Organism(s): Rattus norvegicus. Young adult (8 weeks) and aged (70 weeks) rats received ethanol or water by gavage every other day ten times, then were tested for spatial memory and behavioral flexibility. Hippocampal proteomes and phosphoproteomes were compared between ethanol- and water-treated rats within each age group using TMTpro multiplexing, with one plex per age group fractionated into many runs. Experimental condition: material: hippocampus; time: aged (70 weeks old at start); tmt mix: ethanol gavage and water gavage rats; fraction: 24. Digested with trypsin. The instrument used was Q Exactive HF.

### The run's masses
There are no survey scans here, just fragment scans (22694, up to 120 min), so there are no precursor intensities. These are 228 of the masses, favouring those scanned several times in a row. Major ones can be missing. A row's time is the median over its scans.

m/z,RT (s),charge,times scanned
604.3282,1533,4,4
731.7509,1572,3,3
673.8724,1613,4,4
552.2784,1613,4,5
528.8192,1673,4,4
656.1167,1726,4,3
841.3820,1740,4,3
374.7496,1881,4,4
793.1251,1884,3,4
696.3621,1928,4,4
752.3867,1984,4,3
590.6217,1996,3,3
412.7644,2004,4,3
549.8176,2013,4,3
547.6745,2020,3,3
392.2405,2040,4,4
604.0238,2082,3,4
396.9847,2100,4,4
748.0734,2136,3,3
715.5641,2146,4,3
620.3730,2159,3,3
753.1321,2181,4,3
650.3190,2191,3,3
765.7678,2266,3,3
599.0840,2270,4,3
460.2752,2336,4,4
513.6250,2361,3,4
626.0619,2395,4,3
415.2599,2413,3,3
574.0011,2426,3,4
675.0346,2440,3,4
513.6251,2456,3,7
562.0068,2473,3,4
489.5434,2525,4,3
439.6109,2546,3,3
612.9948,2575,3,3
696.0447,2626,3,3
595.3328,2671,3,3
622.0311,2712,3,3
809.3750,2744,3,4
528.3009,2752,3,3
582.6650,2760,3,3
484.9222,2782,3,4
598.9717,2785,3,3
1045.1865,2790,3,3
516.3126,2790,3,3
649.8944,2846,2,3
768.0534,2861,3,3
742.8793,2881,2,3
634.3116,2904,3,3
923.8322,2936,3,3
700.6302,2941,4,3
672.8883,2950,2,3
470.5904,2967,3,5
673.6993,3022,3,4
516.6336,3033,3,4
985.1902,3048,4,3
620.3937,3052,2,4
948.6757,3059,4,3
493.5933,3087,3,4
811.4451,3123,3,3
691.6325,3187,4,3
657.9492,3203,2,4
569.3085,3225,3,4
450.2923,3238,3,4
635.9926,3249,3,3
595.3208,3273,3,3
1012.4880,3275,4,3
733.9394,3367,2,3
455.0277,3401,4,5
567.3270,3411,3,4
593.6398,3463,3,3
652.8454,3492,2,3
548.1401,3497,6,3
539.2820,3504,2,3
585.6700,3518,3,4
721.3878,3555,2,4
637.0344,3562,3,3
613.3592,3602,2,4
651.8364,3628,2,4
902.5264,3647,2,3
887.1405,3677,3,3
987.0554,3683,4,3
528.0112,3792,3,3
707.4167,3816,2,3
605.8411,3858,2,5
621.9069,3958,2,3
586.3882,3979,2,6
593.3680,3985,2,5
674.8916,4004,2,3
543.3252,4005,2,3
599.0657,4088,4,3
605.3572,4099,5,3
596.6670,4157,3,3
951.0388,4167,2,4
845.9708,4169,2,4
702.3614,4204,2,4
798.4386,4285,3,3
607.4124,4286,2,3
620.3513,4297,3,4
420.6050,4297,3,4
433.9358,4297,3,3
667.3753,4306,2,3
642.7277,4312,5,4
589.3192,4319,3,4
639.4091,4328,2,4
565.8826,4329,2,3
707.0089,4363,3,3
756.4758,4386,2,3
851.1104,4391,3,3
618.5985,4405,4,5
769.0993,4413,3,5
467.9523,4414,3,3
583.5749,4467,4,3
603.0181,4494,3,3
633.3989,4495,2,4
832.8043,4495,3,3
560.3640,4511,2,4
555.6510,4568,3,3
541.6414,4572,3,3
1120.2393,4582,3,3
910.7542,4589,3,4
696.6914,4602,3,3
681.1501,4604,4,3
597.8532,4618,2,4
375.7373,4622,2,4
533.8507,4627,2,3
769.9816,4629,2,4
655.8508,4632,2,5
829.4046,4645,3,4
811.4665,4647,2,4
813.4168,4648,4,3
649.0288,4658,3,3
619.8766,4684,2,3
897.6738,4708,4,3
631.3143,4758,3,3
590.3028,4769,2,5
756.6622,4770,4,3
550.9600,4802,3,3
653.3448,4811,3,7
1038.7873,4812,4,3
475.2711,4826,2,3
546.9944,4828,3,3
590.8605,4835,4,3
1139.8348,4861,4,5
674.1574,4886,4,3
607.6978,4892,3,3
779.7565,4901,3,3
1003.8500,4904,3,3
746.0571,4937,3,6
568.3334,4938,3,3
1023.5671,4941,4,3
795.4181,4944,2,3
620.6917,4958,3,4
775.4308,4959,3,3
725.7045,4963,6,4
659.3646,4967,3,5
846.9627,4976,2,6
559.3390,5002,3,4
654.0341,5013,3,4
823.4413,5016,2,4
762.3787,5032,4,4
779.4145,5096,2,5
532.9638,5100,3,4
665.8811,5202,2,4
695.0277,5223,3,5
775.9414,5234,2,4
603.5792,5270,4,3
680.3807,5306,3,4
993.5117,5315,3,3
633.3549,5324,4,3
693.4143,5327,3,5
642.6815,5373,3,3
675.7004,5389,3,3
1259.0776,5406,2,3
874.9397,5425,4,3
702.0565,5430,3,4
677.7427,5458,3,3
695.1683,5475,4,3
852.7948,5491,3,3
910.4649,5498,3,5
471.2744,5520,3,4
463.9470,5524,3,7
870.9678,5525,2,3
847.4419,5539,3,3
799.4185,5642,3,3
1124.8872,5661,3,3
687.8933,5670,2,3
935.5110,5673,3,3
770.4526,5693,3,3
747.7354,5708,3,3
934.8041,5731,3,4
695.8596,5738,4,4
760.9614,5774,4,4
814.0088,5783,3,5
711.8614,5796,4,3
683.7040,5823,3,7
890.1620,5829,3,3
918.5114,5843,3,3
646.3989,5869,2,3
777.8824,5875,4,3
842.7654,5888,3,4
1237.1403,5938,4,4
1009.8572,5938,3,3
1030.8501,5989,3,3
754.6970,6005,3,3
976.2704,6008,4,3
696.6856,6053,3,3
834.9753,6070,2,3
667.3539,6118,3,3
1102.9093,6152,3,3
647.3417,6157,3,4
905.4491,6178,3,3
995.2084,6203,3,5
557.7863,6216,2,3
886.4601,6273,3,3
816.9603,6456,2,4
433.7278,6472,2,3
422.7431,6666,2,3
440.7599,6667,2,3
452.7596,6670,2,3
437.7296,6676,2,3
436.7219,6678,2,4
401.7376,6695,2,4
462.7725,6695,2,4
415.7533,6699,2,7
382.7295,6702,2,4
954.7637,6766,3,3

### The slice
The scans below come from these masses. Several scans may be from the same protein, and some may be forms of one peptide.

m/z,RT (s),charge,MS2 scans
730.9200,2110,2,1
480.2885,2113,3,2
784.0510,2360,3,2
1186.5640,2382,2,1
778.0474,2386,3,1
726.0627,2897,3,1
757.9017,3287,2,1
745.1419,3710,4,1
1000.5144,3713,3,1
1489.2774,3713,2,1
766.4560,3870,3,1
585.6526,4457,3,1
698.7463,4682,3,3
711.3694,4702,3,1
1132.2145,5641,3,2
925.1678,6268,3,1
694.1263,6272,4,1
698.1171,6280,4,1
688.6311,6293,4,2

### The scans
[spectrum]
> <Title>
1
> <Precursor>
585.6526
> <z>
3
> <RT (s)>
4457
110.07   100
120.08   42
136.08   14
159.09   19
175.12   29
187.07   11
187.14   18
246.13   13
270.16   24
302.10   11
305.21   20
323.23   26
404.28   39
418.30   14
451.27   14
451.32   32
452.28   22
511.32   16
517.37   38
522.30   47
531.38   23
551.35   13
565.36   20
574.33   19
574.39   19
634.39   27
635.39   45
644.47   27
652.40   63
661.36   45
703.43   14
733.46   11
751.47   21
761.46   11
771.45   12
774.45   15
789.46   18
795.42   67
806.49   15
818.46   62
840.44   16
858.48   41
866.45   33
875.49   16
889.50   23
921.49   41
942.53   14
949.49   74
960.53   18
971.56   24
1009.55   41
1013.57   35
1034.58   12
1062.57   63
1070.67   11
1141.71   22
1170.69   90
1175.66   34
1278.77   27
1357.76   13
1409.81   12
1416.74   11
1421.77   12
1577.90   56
Peak identities: 795.42 is y6+; 818.46 is b5+; 522.30 is y4+; 635.39 is y5+; 404.28 is b1+; 517.37 is b2+; 866.45 is y7+; 175.12 is y1+; 889.50 is b6+; 305.21 is cleaved tag; 574.39 is b3+; 960.53 is b7+; 451.27 is y3+; 136.08 is immonium Y; 703.43 is b4+; 942.53 is b7-H2O+; 302.10 is internal GED
Best candidate: [TMTpro]-VIGEDAAC[Carbamidomethyl]IAYIR, almost certain, 99%

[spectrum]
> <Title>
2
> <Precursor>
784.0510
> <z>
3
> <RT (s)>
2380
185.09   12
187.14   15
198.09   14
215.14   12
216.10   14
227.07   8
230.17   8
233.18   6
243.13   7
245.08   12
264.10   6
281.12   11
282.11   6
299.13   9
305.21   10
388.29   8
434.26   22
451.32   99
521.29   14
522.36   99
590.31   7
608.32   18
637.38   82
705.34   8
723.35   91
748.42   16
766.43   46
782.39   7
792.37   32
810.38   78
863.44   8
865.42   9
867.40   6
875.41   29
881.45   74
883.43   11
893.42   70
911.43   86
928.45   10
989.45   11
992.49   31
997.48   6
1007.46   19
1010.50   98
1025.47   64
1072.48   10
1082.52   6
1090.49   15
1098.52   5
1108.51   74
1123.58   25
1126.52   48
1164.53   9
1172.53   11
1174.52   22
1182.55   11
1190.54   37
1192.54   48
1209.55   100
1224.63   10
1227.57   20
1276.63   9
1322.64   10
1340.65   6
Peak identities: 1209.55 is b9-H2O+; 522.36 is y2+; 451.32 is y1+; 1010.50 is y6+; 723.35 is b4+; 911.43 is b6+; 637.38 is y3+; 810.38 is b5+; 881.45 is y5+; 1108.51 is b8-H2O+; 893.42 is b6-H2O+; 1025.47 is b7+; 1126.52 is b8+; 766.43 is y4+; 792.37 is b5-H2O+; 992.49 is y6-H2O+; 1123.58 is y7+; 434.26 is b1+; 1227.57 is b9+; 1007.46 is b7-H2O+; 608.32 is b3+; 748.42 is y4-H2O+; 187.14 is internal TI-CO; 216.10 is internal TN; 198.09 is internal TN-H2O; 521.29 is b2+; 215.14 is internal TI; 245.08 is internal ED; 883.43 is a6+; 305.21 is cleaved tag; 1224.63 is y8+; 1322.64 is b10-H2O+; 227.07 is internal ED-H2O; 705.34 is b4-H2O+; 863.44 is y5-H2O+; 590.31 is b3-H2O+; 243.13 is internal IE; 782.39 is a5+; 997.48 is a7+; 1340.65 is b10+; 1098.52 is a8+
Best candidate: [TMTpro]-ESSDSTNTTIEDEDAK[TMTpro], almost certain, 99%

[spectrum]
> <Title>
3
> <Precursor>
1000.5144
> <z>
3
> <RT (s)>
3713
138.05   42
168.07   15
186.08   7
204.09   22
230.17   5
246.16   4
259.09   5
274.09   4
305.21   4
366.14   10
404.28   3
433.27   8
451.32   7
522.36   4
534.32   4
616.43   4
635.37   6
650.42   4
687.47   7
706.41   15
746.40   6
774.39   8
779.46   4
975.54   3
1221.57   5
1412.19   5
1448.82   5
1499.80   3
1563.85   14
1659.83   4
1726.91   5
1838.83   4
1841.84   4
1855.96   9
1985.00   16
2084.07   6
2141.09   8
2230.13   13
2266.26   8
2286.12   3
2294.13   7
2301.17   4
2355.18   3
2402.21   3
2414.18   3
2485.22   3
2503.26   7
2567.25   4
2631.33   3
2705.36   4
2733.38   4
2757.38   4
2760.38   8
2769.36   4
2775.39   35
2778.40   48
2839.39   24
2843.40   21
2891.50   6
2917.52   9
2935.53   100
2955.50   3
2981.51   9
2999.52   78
Peak identities: 2999.52 is p+; 706.41 is b4+; 2230.13 is y20-CH4SO+; 433.27 is b1+; 2294.13 is y20+; 2503.26 is y23-CH4SO+; 451.32 is y1+; 635.37 is b3+; 305.21 is cleaved tag; 2567.25 is y23+; 2301.17 is y21-CH4SO+; 522.36 is y2+; 650.42 is y3+; 534.32 is b2+; 2286.12 is b21-CH4SO+; 975.54 is b7+; 2402.21 is y22-CH4SO+; 2414.18 is b22-CH4SO+; 2485.22 is b23-CH4SO+
Best candidate: [TMTpro]-QTTAPATM[Oxidation]STAASGTTMGLVEQAK[TMTpro] + a sodium ion in place of a proton (+21.982 Da) (site open), less likely, 30% / [TMTpro]-QTTAPATMSTAASGTTM[Oxidation]GLVEQAK[TMTpro] plus a sodium ion in place of a proton (+21.982 Da), site not determined, less likely, 10% / another sequence or form, about even, 60%

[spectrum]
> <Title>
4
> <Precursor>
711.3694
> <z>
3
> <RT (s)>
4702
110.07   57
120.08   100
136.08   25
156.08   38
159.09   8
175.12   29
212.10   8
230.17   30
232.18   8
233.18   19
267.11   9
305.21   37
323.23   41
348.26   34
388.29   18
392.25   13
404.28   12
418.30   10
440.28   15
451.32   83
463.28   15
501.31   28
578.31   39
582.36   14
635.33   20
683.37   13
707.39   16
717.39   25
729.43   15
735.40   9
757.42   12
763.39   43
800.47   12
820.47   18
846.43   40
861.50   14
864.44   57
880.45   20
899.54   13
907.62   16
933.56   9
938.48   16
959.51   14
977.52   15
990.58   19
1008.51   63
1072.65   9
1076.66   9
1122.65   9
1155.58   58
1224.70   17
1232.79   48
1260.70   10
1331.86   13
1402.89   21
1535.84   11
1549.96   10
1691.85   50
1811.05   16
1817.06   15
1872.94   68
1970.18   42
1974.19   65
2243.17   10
Peak identities: 120.08 is immonium F; 1008.51 is y9+; 1155.58 is y10+; 864.44 is b6+; 763.39 is b5+; 846.43 is b6-H2O+; 578.31 is b3+; 305.21 is cleaved tag; 175.12 is y1+; 501.31 is y4+; 136.08 is immonium Y; 717.39 is y6+; 880.45 is y7+; 635.33 is b4+; 463.28 is b2+; 977.52 is b7+; 959.51 is b7-H2O+; 392.25 is b1+; 735.40 is a5+
Best candidate: [TMTpro]-SADGQTLFAGYTDNLVR, almost certain, 99%

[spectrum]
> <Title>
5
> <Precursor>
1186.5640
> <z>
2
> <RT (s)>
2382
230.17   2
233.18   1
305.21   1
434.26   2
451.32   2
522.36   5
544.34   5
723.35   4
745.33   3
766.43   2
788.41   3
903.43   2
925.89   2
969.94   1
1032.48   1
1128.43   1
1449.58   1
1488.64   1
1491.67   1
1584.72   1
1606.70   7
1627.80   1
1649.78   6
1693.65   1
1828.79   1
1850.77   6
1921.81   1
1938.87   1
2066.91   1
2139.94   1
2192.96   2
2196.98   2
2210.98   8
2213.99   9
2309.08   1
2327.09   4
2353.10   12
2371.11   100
Peak identities: 1606.70 is b12+; 1850.77 is b14+; 1649.78 is y12+; 522.36 is y2+; 723.35 is b4+; 766.43 is y4+; 434.26 is b1+; 451.32 is y1+; 903.43 is y5+; 969.94 is y15++; 305.21 is cleaved tag; 1938.87 is y15+; 1032.48 is y6+; 1921.81 is b15+
Best candidate: [TMTpro]-ESSDSTNTTIEDEDAK[TMTpro] with a sodium ion in place of a proton (+21.982 Da) (unlocalised), about even, 40% / another sequence or form, about even, 60%

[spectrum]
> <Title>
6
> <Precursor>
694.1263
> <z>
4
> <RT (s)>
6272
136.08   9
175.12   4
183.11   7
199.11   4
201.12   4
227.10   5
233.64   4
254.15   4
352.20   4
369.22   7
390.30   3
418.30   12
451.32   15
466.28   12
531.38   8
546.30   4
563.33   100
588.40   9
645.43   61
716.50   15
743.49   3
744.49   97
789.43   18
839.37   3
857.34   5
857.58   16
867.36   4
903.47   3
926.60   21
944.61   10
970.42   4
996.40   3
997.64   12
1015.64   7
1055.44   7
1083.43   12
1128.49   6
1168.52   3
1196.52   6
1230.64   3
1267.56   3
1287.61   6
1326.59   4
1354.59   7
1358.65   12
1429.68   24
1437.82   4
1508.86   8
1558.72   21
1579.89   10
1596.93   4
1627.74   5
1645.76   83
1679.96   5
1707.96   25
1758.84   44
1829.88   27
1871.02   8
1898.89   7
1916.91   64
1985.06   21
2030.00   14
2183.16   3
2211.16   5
Peak identities: 563.33 is y5+; 744.49 is b5+; 1645.76 is y15+; 1916.91 is y18+; 645.43 is b4+; 1758.84 is y16+; 1829.88 is y17+; 1707.96 is b15+; 926.60 is b7-H2O+; 1558.72 is y14+; 1985.06 is b17+; 789.43 is y7+; 857.58 is b6+; 716.50 is a5+; 2030.00 is y19+; 997.64 is b8-H2O+; 418.30 is b1+; 466.28 is y4+; 1579.89 is b14+; 944.61 is b7+; 588.40 is b3+; 136.08 is immonium Y; 531.38 is b2+; 1508.86 is b13+; 1871.02 is b16+; 1898.89 is y18-H2O+; 369.22 is y3+; 1015.64 is b8+; 183.11 is internal IS-H2O; 1679.96 is a15+; 1627.74 is y15-H2O+; 2211.16 is b19+; 227.10 is internal PE; 546.30 is y5-NH3+; 233.64 is y4++; 1437.82 is b12+; 175.12 is y1+; 201.12 is internal IS; 199.11 is internal PE-CO; 352.20 is y3-NH3+; 390.30 is a1+; 903.47 is y8+; 2183.16 is a19+
Best candidate: [TMTpro]-ILGGVISAISEAAAQYNPEPPPPR with a sodium ion in place of a proton (+21.982 Da) (unlocalised), highly likely, 90%

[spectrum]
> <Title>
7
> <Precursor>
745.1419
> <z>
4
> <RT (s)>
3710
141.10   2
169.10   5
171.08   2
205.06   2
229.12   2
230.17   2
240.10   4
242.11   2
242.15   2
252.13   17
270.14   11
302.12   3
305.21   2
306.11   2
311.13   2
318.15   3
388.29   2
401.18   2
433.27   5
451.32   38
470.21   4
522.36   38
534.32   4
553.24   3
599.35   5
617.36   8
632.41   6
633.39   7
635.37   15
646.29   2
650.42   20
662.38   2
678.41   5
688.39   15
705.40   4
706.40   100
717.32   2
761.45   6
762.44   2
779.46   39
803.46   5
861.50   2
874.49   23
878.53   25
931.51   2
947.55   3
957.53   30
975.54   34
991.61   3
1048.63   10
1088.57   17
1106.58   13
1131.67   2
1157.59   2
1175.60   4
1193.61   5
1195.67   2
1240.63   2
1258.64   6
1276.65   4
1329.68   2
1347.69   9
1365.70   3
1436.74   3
Peak identities: 706.40 is b4+; 779.46 is y4+; 451.32 is y1+; 522.36 is y2+; 975.54 is b7+; 957.53 is b7-H2O+; 878.53 is y5+; 874.49 is b6+; 650.42 is y3+; 252.13 is internal TAP-H2O; 1088.57 is b8-H2O+; 688.39 is b4-H2O+; 635.37 is b3+; 1106.58 is b8+; 270.14 is internal TAP; 1048.63 is y7+; 1347.69 is b11-H2O+; 617.36 is b3-H2O+; 633.39 is y3-NH3+; 761.45 is y4-H2O+; 632.41 is y3-H2O+; 1193.61 is b9+; 433.27 is b1+; 678.41 is a4+; 803.46 is b5+; 169.10 is internal AP; 1175.60 is b9-H2O+; 1276.65 is b10-H2O+; 534.32 is b2+; 1436.74 is b12+; 947.55 is a7+; 991.61 is y6+; 1365.70 is b11+; 318.15 is internal M[Oxidation]GL; 401.18 is internal PATM; 205.06 is internal M[Oxidation]G; 305.21 is cleaved tag; 861.50 is y5-NH3+; 229.12 is internal VE; 141.10 is internal AP-CO; 306.11 is internal TM[Oxidation]G; 1195.67 is y8+; 1131.67 is y8-CH4SO+
Best candidate: [TMTpro]-QTTAPATMSTAASGTTM[Oxidation]GLVEQAK[TMTpro], almost certain, 99%

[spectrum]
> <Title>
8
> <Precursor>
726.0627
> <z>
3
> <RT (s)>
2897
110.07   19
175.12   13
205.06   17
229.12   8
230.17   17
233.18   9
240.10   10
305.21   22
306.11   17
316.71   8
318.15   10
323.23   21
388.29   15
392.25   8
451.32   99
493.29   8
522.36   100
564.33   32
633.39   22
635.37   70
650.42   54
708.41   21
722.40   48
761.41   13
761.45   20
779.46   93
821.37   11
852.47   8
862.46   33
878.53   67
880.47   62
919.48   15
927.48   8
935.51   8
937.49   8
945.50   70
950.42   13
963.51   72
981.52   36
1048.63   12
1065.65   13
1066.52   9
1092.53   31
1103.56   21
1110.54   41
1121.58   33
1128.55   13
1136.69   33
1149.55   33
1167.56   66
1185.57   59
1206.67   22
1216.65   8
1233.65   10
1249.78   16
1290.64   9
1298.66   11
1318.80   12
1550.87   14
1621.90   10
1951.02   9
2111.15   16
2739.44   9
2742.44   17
Compared with scan 7, this peptide measures about 801.37 Da lighter. Shared peaks include scan 7's y1+, y2+, y3+, y4+, y5+ and y7+. Moved by the same mass: that scan's b9+ to 392.25 (b1+ here), b11+ to 564.33 (b3+ here), b12+ to 635.37 (b4+ here).
Peak identities: 522.36 is y2+; 451.32 is y1+; 779.46 is y4+; 963.51 is b8-H2O+; 635.37 is b4+; 878.53 is y5+; 1167.56 is b10-H2O+; 880.47 is b7+; 1185.57 is b10+; 650.42 is y3+; 722.40 is b5+; 1110.54 is b9-H2O+; 981.52 is b8+; 862.46 is b7-H2O+; 1121.58 is b10-CH4SO+; 564.33 is b3+; 305.21 is cleaved tag; 633.39 is y3-NH3+; 761.45 is y4-H2O+; 205.06 is internal M[Oxidation]G; 306.11 is internal TM[Oxidation]G; 1128.55 is b9+; 761.41 is b6-H2O+; 1048.63 is y7+; 1298.66 is b11+; 318.15 is internal M[Oxidation]GL; 852.47 is a7+; 229.12 is internal VE; 493.29 is b2+; 392.25 is b1+
Best candidate: [TMTpro]-STAASGTTM[Oxidation]GLVEQAK[TMTpro], almost certain, 99%

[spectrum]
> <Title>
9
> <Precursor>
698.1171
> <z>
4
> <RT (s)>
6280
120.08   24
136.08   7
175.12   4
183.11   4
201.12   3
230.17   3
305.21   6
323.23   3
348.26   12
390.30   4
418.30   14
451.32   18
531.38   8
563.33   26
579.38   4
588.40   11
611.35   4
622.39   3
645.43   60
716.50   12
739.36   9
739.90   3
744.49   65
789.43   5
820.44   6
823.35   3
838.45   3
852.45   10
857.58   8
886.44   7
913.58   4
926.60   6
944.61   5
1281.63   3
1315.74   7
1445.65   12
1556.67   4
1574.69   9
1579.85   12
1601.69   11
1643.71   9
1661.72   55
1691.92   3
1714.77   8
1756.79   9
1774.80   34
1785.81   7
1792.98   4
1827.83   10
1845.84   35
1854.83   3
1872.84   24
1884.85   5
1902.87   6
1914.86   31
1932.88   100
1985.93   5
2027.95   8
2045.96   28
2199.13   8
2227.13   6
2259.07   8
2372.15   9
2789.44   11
Relative to scan 6, the neutral mass is about 15.96 Da heavier. Shared peaks include that scan's b3+, b4+, b5+, b6+, b7+, y1+, y5+ and y7+. Shifted by that mass: scan 6's b19+ to 2227.13, y14+ to 1574.69, y15+ to 1661.72, y16+ to 1774.80, y17+ to 1845.84.
Peak identities: 1932.88 is y18+; 744.49 is b5+; 645.43 is b4+; 1661.72 is y15+; 1845.84 is y17+; 1774.80 is y16+; 1914.86 is y18-H2O+; 2045.96 is y19+; 563.33 is y5+; 418.30 is b1+; 716.50 is a5+; 588.40 is b3+; 2789.44 is p+; 1827.83 is y17-H2O+; 1643.71 is y15-H2O+; 1756.79 is y16-H2O+; 1574.69 is y14+; 2372.15 is y23+; 2259.07 is y22+; 2027.95 is y19-H2O+; 2199.13 is a19+; 857.58 is b6+; 531.38 is b2+; 886.44 is y8-NH3+; 136.08 is immonium Y; 926.60 is b7-H2O+; 2227.13 is b19+; 305.21 is cleaved tag; 789.43 is y7+; 944.61 is b7+; 175.12 is y1+; 1556.67 is y14-H2O+; 183.11 is internal IS-H2O; 390.30 is a1+; 201.12 is internal IS
Best candidate: [TMTpro]-ILGGVISAISEAAAQYNPEPPPPR + a calcium ion in place of two protons (+37.947 Da) (site open), highly likely, 90%

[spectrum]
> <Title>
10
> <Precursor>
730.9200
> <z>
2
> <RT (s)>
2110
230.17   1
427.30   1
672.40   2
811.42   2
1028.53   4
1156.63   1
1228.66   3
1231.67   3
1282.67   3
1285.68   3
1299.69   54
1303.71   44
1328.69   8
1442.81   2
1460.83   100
Peak identities: 1460.83 is p+; 811.42 is b5+
Best candidate: [TMTpro]-QGVAEAAGK[TMTpro] with a sodium ion in place of a proton (+21.982 Da) (unlocalised), about even, 40% / another sequence or form, about even, 60%

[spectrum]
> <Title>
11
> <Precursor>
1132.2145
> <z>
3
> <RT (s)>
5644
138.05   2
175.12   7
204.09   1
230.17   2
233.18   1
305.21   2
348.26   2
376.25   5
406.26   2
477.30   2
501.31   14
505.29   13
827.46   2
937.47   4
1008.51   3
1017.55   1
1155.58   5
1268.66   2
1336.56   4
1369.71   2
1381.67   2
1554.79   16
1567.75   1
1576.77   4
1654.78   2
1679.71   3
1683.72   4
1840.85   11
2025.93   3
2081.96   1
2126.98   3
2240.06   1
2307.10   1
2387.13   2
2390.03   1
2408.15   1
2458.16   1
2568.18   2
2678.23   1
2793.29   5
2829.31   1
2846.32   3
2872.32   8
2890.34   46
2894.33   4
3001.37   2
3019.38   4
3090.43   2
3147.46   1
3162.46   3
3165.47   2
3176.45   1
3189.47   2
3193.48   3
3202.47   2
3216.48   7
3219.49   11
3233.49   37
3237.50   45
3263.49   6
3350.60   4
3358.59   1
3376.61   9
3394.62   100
Peak identities: no ion series assigned
Best candidate: unidentified

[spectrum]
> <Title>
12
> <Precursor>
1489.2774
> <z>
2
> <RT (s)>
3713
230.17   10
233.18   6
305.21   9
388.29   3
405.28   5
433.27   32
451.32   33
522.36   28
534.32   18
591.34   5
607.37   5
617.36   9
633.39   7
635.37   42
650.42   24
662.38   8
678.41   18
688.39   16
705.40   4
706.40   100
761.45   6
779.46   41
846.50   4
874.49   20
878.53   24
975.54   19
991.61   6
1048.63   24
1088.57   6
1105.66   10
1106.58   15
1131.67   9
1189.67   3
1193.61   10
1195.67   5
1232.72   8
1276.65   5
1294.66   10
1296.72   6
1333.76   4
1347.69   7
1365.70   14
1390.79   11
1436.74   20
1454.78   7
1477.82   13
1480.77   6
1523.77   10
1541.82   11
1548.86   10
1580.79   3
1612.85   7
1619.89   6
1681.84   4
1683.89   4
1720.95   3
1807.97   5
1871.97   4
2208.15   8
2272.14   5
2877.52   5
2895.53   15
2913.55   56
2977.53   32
Same neutral mass as scan 7, in a different charge state and at about the same time. The peaks in common include that scan's y1+, y2+, y3+, y4+, y5+, y6+, y7+ and y8+.
Peak identities: 706.40 is b4+; 635.37 is b3+; 779.46 is y4+; 451.32 is y1+; 2977.53 is p+; 433.27 is b1+; 522.36 is y2+; 650.42 is y3+; 878.53 is y5+; 1048.63 is y7+; 874.49 is b6+; 1436.74 is b12+; 975.54 is b7+; 534.32 is b2+; 678.41 is a4+; 688.39 is b4-H2O+; 1106.58 is b8+; 1365.70 is b11+; 1477.82 is y12-CH4SO+; 1541.82 is y12+; 1390.79 is y11-CH4SO+; 1294.66 is b10+; 1523.77 is b13+; 1193.61 is b9+; 1548.86 is y13-CH4SO+; 1131.67 is y8-CH4SO+; 617.36 is b3-H2O+; 305.21 is cleaved tag; 2208.15 is y20-CH4SO+; 1232.72 is y9-CH4SO+; 1454.78 is y11+; 633.39 is y3-NH3+; 1347.69 is b11-H2O+; 1612.85 is y13+; 761.45 is y4-H2O+; 1088.57 is b8-H2O+; 1480.77 is p-NH3++; 1296.72 is y9+; 991.61 is y6+; 1619.89 is y14-CH4SO+; 1195.67 is y8+; 2272.14 is y20+; 607.37 is a3+; 1276.65 is b10-H2O+; 405.28 is a1+; 1807.97 is y16-CH4SO+; 1681.84 is b15+; 1871.97 is y16+; 846.50 is a6+; 1683.89 is y14+; 1333.76 is y10-CH4SO+; 1580.79 is b14+; 1720.95 is y15-CH4SO+
Best candidate: [TMTpro]-QTTAPATMSTAASGTTM[Oxidation]GLVEQAK[TMTpro], almost certain, 99%

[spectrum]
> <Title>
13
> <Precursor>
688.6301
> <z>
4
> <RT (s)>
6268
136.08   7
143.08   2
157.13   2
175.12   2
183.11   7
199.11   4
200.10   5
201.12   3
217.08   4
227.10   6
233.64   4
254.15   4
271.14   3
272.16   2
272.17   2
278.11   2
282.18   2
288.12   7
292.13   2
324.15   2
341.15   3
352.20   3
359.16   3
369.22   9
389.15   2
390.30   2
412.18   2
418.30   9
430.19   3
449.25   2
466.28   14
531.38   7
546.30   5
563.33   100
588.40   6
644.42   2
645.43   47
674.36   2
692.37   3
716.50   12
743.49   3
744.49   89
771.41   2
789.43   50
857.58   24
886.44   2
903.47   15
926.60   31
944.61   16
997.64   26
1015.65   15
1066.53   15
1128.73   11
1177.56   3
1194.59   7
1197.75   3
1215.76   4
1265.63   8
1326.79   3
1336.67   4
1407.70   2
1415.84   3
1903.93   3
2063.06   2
Relative to scan 6, the neutral mass is about 21.98 Da lighter. Shared peaks include that scan's b8+, y1+, y3+, y4+, y4++, y5+, y7+ and y8+. Shifted by that mass: that scan's b12+ to 1415.84.
Peak identities: 563.33 is y5+; 744.49 is b5+; 789.43 is y7+; 645.43 is b4+; 926.60 is b7-H2O+; 997.64 is b8-H2O+; 857.58 is b6+; 944.61 is b7+; 1066.53 is y9+; 1015.65 is b8+; 903.47 is y8+; 466.28 is y4+; 716.50 is a5+; 1128.73 is b9+; 369.22 is y3+; 418.30 is b1+; 1265.63 is y11+; 183.11 is internal IS-H2O; 136.08 is immonium Y; 1194.59 is y10+; 531.38 is b2+; 288.12 is internal SEA; 227.10 is internal PE; 588.40 is b3+; 546.30 is y5-NH3+; 200.10 is internal AQ; 217.08 is internal SE; 254.15 is internal ISA-H2O; 1336.67 is y12+; 199.11 is internal PE-CO; 1215.76 is b10+; 233.64 is y4++; 359.16 is internal SEAA; 1197.75 is b10-H2O+; 341.15 is internal NPE; 1415.84 is b12+; 201.12 is internal IS; 692.37 is y6+; 352.20 is y3-NH3+; 1326.79 is b11-H2O+; 1177.56 is y10-NH3+; 271.14 is internal AAQ; 449.25 is y4-NH3+; 278.11 is internal YN; 143.08 is internal AA; 674.36 is y6-H2O+; 272.17 is y2+; 771.41 is y7-H2O+; 1407.70 is y13+; 272.16 is internal ISA; 390.30 is a1+; 292.13 is internal QY; 175.12 is y1+; 886.44 is y8-NH3+
Best candidate: [TMTpro]-ILGGVISAISEAAAQYNPEPPPPR, almost certain, 99%

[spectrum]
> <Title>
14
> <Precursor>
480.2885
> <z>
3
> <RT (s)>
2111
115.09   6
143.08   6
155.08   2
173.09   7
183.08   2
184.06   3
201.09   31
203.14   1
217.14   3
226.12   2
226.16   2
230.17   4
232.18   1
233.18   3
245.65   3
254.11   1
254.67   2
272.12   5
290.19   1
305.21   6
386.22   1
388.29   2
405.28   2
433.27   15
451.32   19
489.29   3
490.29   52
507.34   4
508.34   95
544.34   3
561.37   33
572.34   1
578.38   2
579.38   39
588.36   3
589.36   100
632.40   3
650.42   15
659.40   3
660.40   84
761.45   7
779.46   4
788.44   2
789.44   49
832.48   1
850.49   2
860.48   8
Peak identities: 589.36 is b3+; 508.34 is y2+; 660.40 is b4+; 490.29 is b2+; 789.44 is b5+; 579.38 is y3+; 561.37 is a3+; 201.09 is internal AE; 451.32 is y1+; 650.42 is y4+; 433.27 is b1+; 860.48 is b6+; 173.09 is internal AE-CO; 761.45 is y5-H2O+; 305.21 is cleaved tag; 115.09 is internal AA-CO; 143.08 is internal AA; 272.12 is internal AEA; 779.46 is y5+; 632.40 is y4-H2O+; 254.67 is y2++; 850.49 is y6+; 226.16 is y1++; 405.28 is a1+; 183.08 is internal AE-H2O; 572.34 is b3-NH3+; 290.19 is y3++; 254.11 is internal AEA-H2O; 832.48 is y6-H2O+
Best candidate: [TMTpro]-QGVAEAAGK[TMTpro], almost certain, 99%

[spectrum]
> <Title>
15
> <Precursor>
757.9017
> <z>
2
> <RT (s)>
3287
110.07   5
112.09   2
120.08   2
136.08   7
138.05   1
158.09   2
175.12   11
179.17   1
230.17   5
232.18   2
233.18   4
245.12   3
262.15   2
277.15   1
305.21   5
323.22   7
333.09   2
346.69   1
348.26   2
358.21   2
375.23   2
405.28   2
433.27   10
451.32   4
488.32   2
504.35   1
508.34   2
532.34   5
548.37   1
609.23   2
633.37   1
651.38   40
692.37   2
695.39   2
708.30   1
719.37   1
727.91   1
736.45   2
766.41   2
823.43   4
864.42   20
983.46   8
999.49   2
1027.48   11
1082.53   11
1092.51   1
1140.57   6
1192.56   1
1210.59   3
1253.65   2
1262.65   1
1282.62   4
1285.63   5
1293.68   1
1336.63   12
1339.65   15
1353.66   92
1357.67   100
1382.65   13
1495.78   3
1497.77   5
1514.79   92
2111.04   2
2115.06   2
Peak identities: 1514.79 is p+; 651.38 is y5+; 864.42 is b5+; 1082.53 is y9+; 175.12 is y1+; 1027.48 is b6+; 433.27 is b1+; 983.46 is y8+; 136.08 is immonium Y; 1140.57 is b7+; 305.21 is cleaved tag; 532.34 is b2+; 823.43 is y7+; 245.12 is y2-NH3+; 405.28 is a1+; 692.37 is b3+; 1253.65 is b8+; 766.41 is y6+; 488.32 is y4+; 262.15 is y2+; 358.21 is y3-NH3+; 158.09 is y1-NH3+; 333.09 is internal C[Carbamidomethyl]GD; 999.49 is a6+; 375.23 is y3+; 112.09 is immonium R-NH3; 504.35 is a2+; 633.37 is y5-H2O+
Best candidate: [TMTpro]-QVC[Carbamidomethyl]GDYLLSR, almost certain, 99%

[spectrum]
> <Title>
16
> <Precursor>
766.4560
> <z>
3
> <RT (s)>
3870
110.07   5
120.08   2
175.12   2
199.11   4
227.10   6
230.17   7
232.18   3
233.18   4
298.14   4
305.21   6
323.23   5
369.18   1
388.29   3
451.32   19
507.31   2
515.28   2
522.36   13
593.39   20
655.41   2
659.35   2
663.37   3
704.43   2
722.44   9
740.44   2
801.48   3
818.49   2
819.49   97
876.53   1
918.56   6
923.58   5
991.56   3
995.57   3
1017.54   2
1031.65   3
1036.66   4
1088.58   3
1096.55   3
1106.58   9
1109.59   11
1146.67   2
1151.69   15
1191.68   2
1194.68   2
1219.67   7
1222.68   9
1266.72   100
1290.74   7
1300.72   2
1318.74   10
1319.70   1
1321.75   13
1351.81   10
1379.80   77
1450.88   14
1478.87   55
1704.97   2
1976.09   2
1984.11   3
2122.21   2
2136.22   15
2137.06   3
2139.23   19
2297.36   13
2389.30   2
Peak identities: 1266.72 is b6+; 819.49 is y5+; 1379.80 is b7+; 1478.87 is b8+; 593.39 is y3+; 451.32 is y1+; 1151.69 is b5+; 1450.88 is a8+; 522.36 is y2+; 2297.36 is p+; 1351.81 is a7+; 722.44 is y4+; 918.56 is y6+; 227.10 is internal PE; 305.21 is cleaved tag; 923.58 is b3+; 199.11 is internal PE-CO; 1036.66 is b4+; 298.14 is internal PEA; 1031.65 is y7+; 801.48 is y5-H2O+; 1146.67 is y8+; 1704.97 is b10+; 704.43 is y4-H2O+; 369.18 is internal PEAA
Best candidate: [TMTpro]-GK[TMTpro]ELDDLVPEAAK[TMTpro], almost certain, 99%

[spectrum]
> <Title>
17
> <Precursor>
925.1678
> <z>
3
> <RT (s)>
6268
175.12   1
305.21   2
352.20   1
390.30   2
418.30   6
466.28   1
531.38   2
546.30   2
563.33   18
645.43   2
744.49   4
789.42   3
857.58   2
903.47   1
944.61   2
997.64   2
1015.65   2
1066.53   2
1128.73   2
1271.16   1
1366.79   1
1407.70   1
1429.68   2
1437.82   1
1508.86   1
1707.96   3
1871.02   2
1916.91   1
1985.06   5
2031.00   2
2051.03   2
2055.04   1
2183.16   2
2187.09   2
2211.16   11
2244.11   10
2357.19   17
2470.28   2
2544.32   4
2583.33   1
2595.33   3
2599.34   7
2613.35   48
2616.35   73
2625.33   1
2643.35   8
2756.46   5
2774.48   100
The same neutral mass as scan 6, at another charge and at about the same time. The peaks in common include that scan's b17+, b19+, y1+, y4+, y5+, y7+, y8+ and y18+.
Peak identities: 563.33 is y5+; 2211.16 is b19+; 418.30 is b1+; 1985.06 is b17+; 744.49 is b5+; 1707.96 is b15+; 789.42 is y7+; 857.58 is b6+; 997.64 is b8-H2O+; 2183.16 is a19+; 390.30 is a1+; 531.38 is b2+; 1015.65 is b8+; 305.21 is cleaved tag; 1128.73 is b9+; 1871.02 is b16+; 1066.53 is y9+; 944.61 is b7+; 546.30 is y5-NH3+; 645.43 is b4+; 1508.86 is b13+; 1366.79 is b11+; 1407.70 is y13+; 903.47 is y8+; 1916.91 is y18+; 175.12 is y1+; 1437.82 is b12+; 352.20 is y3-NH3+; 466.28 is y4+
Best candidate: [TMTpro]-ILGGVISAISEAAAQYNPEPPPPR with a sodium ion in place of a proton (+21.982 Da) (unlocalised), highly likely, 90%

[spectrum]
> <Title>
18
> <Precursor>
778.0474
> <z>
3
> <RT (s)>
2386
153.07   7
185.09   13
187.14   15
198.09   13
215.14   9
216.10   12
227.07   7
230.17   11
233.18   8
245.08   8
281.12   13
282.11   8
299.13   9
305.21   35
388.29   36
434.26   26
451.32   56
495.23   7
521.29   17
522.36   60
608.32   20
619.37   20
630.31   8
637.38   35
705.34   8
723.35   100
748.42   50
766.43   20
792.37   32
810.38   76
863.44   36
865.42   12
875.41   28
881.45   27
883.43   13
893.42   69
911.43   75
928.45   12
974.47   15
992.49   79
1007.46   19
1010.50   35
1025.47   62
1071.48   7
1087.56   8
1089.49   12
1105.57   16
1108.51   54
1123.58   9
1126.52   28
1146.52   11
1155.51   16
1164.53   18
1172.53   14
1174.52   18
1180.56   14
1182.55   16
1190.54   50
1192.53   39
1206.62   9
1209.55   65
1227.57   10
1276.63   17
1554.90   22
Peak identities: no ion series assigned
Best candidate: unknown

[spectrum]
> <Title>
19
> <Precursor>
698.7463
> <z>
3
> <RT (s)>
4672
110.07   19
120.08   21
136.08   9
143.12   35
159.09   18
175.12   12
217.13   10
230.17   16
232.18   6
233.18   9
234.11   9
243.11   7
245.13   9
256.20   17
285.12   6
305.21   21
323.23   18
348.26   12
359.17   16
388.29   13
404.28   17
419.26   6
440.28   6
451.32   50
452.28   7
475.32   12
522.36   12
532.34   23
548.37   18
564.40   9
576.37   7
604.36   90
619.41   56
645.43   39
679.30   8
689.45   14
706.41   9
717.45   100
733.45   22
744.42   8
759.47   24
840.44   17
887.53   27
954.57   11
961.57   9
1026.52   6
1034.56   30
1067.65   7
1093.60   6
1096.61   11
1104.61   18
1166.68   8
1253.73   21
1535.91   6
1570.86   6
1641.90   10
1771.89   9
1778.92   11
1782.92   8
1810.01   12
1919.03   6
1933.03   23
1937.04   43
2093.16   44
Peak identities: 619.41 is y3+; 451.32 is y1+; 645.43 is b3+; 1034.56 is b6+; 887.53 is b5+; 759.47 is b4+; 532.34 is b2+; 733.45 is y4+; 305.21 is cleaved tag; 522.36 is y2+; 419.26 is b1+
Best candidate: [TMTpro]-NLINQM[Oxidation]LTINPAK[TMTpro], almost certain, 99%

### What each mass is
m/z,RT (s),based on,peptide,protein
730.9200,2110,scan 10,[TMTpro]-QGVAEAAGK[TMTpro] + a sodium ion in place of a proton (+21.982 Da) (site open) (only a guess),"Snca, if the peptide is right"
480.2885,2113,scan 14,[TMTpro]-QGVAEAAGK[TMTpro],Snca
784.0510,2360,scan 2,[TMTpro]-ESSDSTNTTIEDEDAK[TMTpro],Camk2b
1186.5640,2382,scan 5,"[TMTpro]-ESSDSTNTTIEDEDAK[TMTpro] plus a sodium ion in place of a proton (+21.982 Da), site not determined (only a guess)","Camk2b, if the peptide is right"
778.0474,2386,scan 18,unknown,-
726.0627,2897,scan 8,[TMTpro]-STAASGTTM[Oxidation]GLVEQAK[TMTpro],Camk2b
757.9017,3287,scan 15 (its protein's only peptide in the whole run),[TMTpro]-QVC[Carbamidomethyl]GDYLLSR,Ivns1abp (rests on one peptide)
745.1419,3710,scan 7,[TMTpro]-QTTAPATMSTAASGTTM[Oxidation]GLVEQAK[TMTpro],Camk2b
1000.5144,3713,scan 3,"[TMTpro]-QTTAPATM[Oxidation]STAASGTTMGLVEQAK[TMTpro] and a sodium ion in place of a proton (+21.982 Da), position not fixed by the fragments (only a guess)","Camk2b, if the peptide is right"
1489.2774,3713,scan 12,[TMTpro]-QTTAPATMSTAASGTTM[Oxidation]GLVEQAK[TMTpro],Camk2b
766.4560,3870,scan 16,[TMTpro]-GK[TMTpro]ELDDLVPEAAK[TMTpro],Smarcc2
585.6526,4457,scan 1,[TMTpro]-VIGEDAAC[Carbamidomethyl]IAYIR,Camk2b (or a close relative)
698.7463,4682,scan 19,[TMTpro]-NLINQM[Oxidation]LTINPAK[TMTpro],Camk2b (or a close relative)
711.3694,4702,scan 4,[TMTpro]-SADGQTLFAGYTDNLVR,Rack1
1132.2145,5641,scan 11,unknown,-
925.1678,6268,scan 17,[TMTpro]-ILGGVISAISEAAAQYNPEPPPPR with a sodium ion in place of a proton (+21.982 Da) (unlocalised),Capns1
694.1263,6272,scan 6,[TMTpro]-ILGGVISAISEAAAQYNPEPPPPR with a sodium ion in place of a proton (+21.982 Da) (unlocalised),Capns1
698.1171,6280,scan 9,[TMTpro]-ILGGVISAISEAAAQYNPEPPPPR with a calcium ion in place of two protons (+37.947 Da); the site is not settled,Capns1
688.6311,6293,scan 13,[TMTpro]-ILGGVISAISEAAAQYNPEPPPPR,Capns1

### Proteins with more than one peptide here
- Scans 1, 2, 7, 8, 12 and 19: 5 peptides of Calcium/calmodulin-dependent protein kinase type II subunit beta (Camk2b, P08413). These scans cover residues 247-259, 319-342, 393-408 and 485-497 of its 542 residues. 2 of the peptides could also come from a close relative. Scans 3 and 5 may belong here too.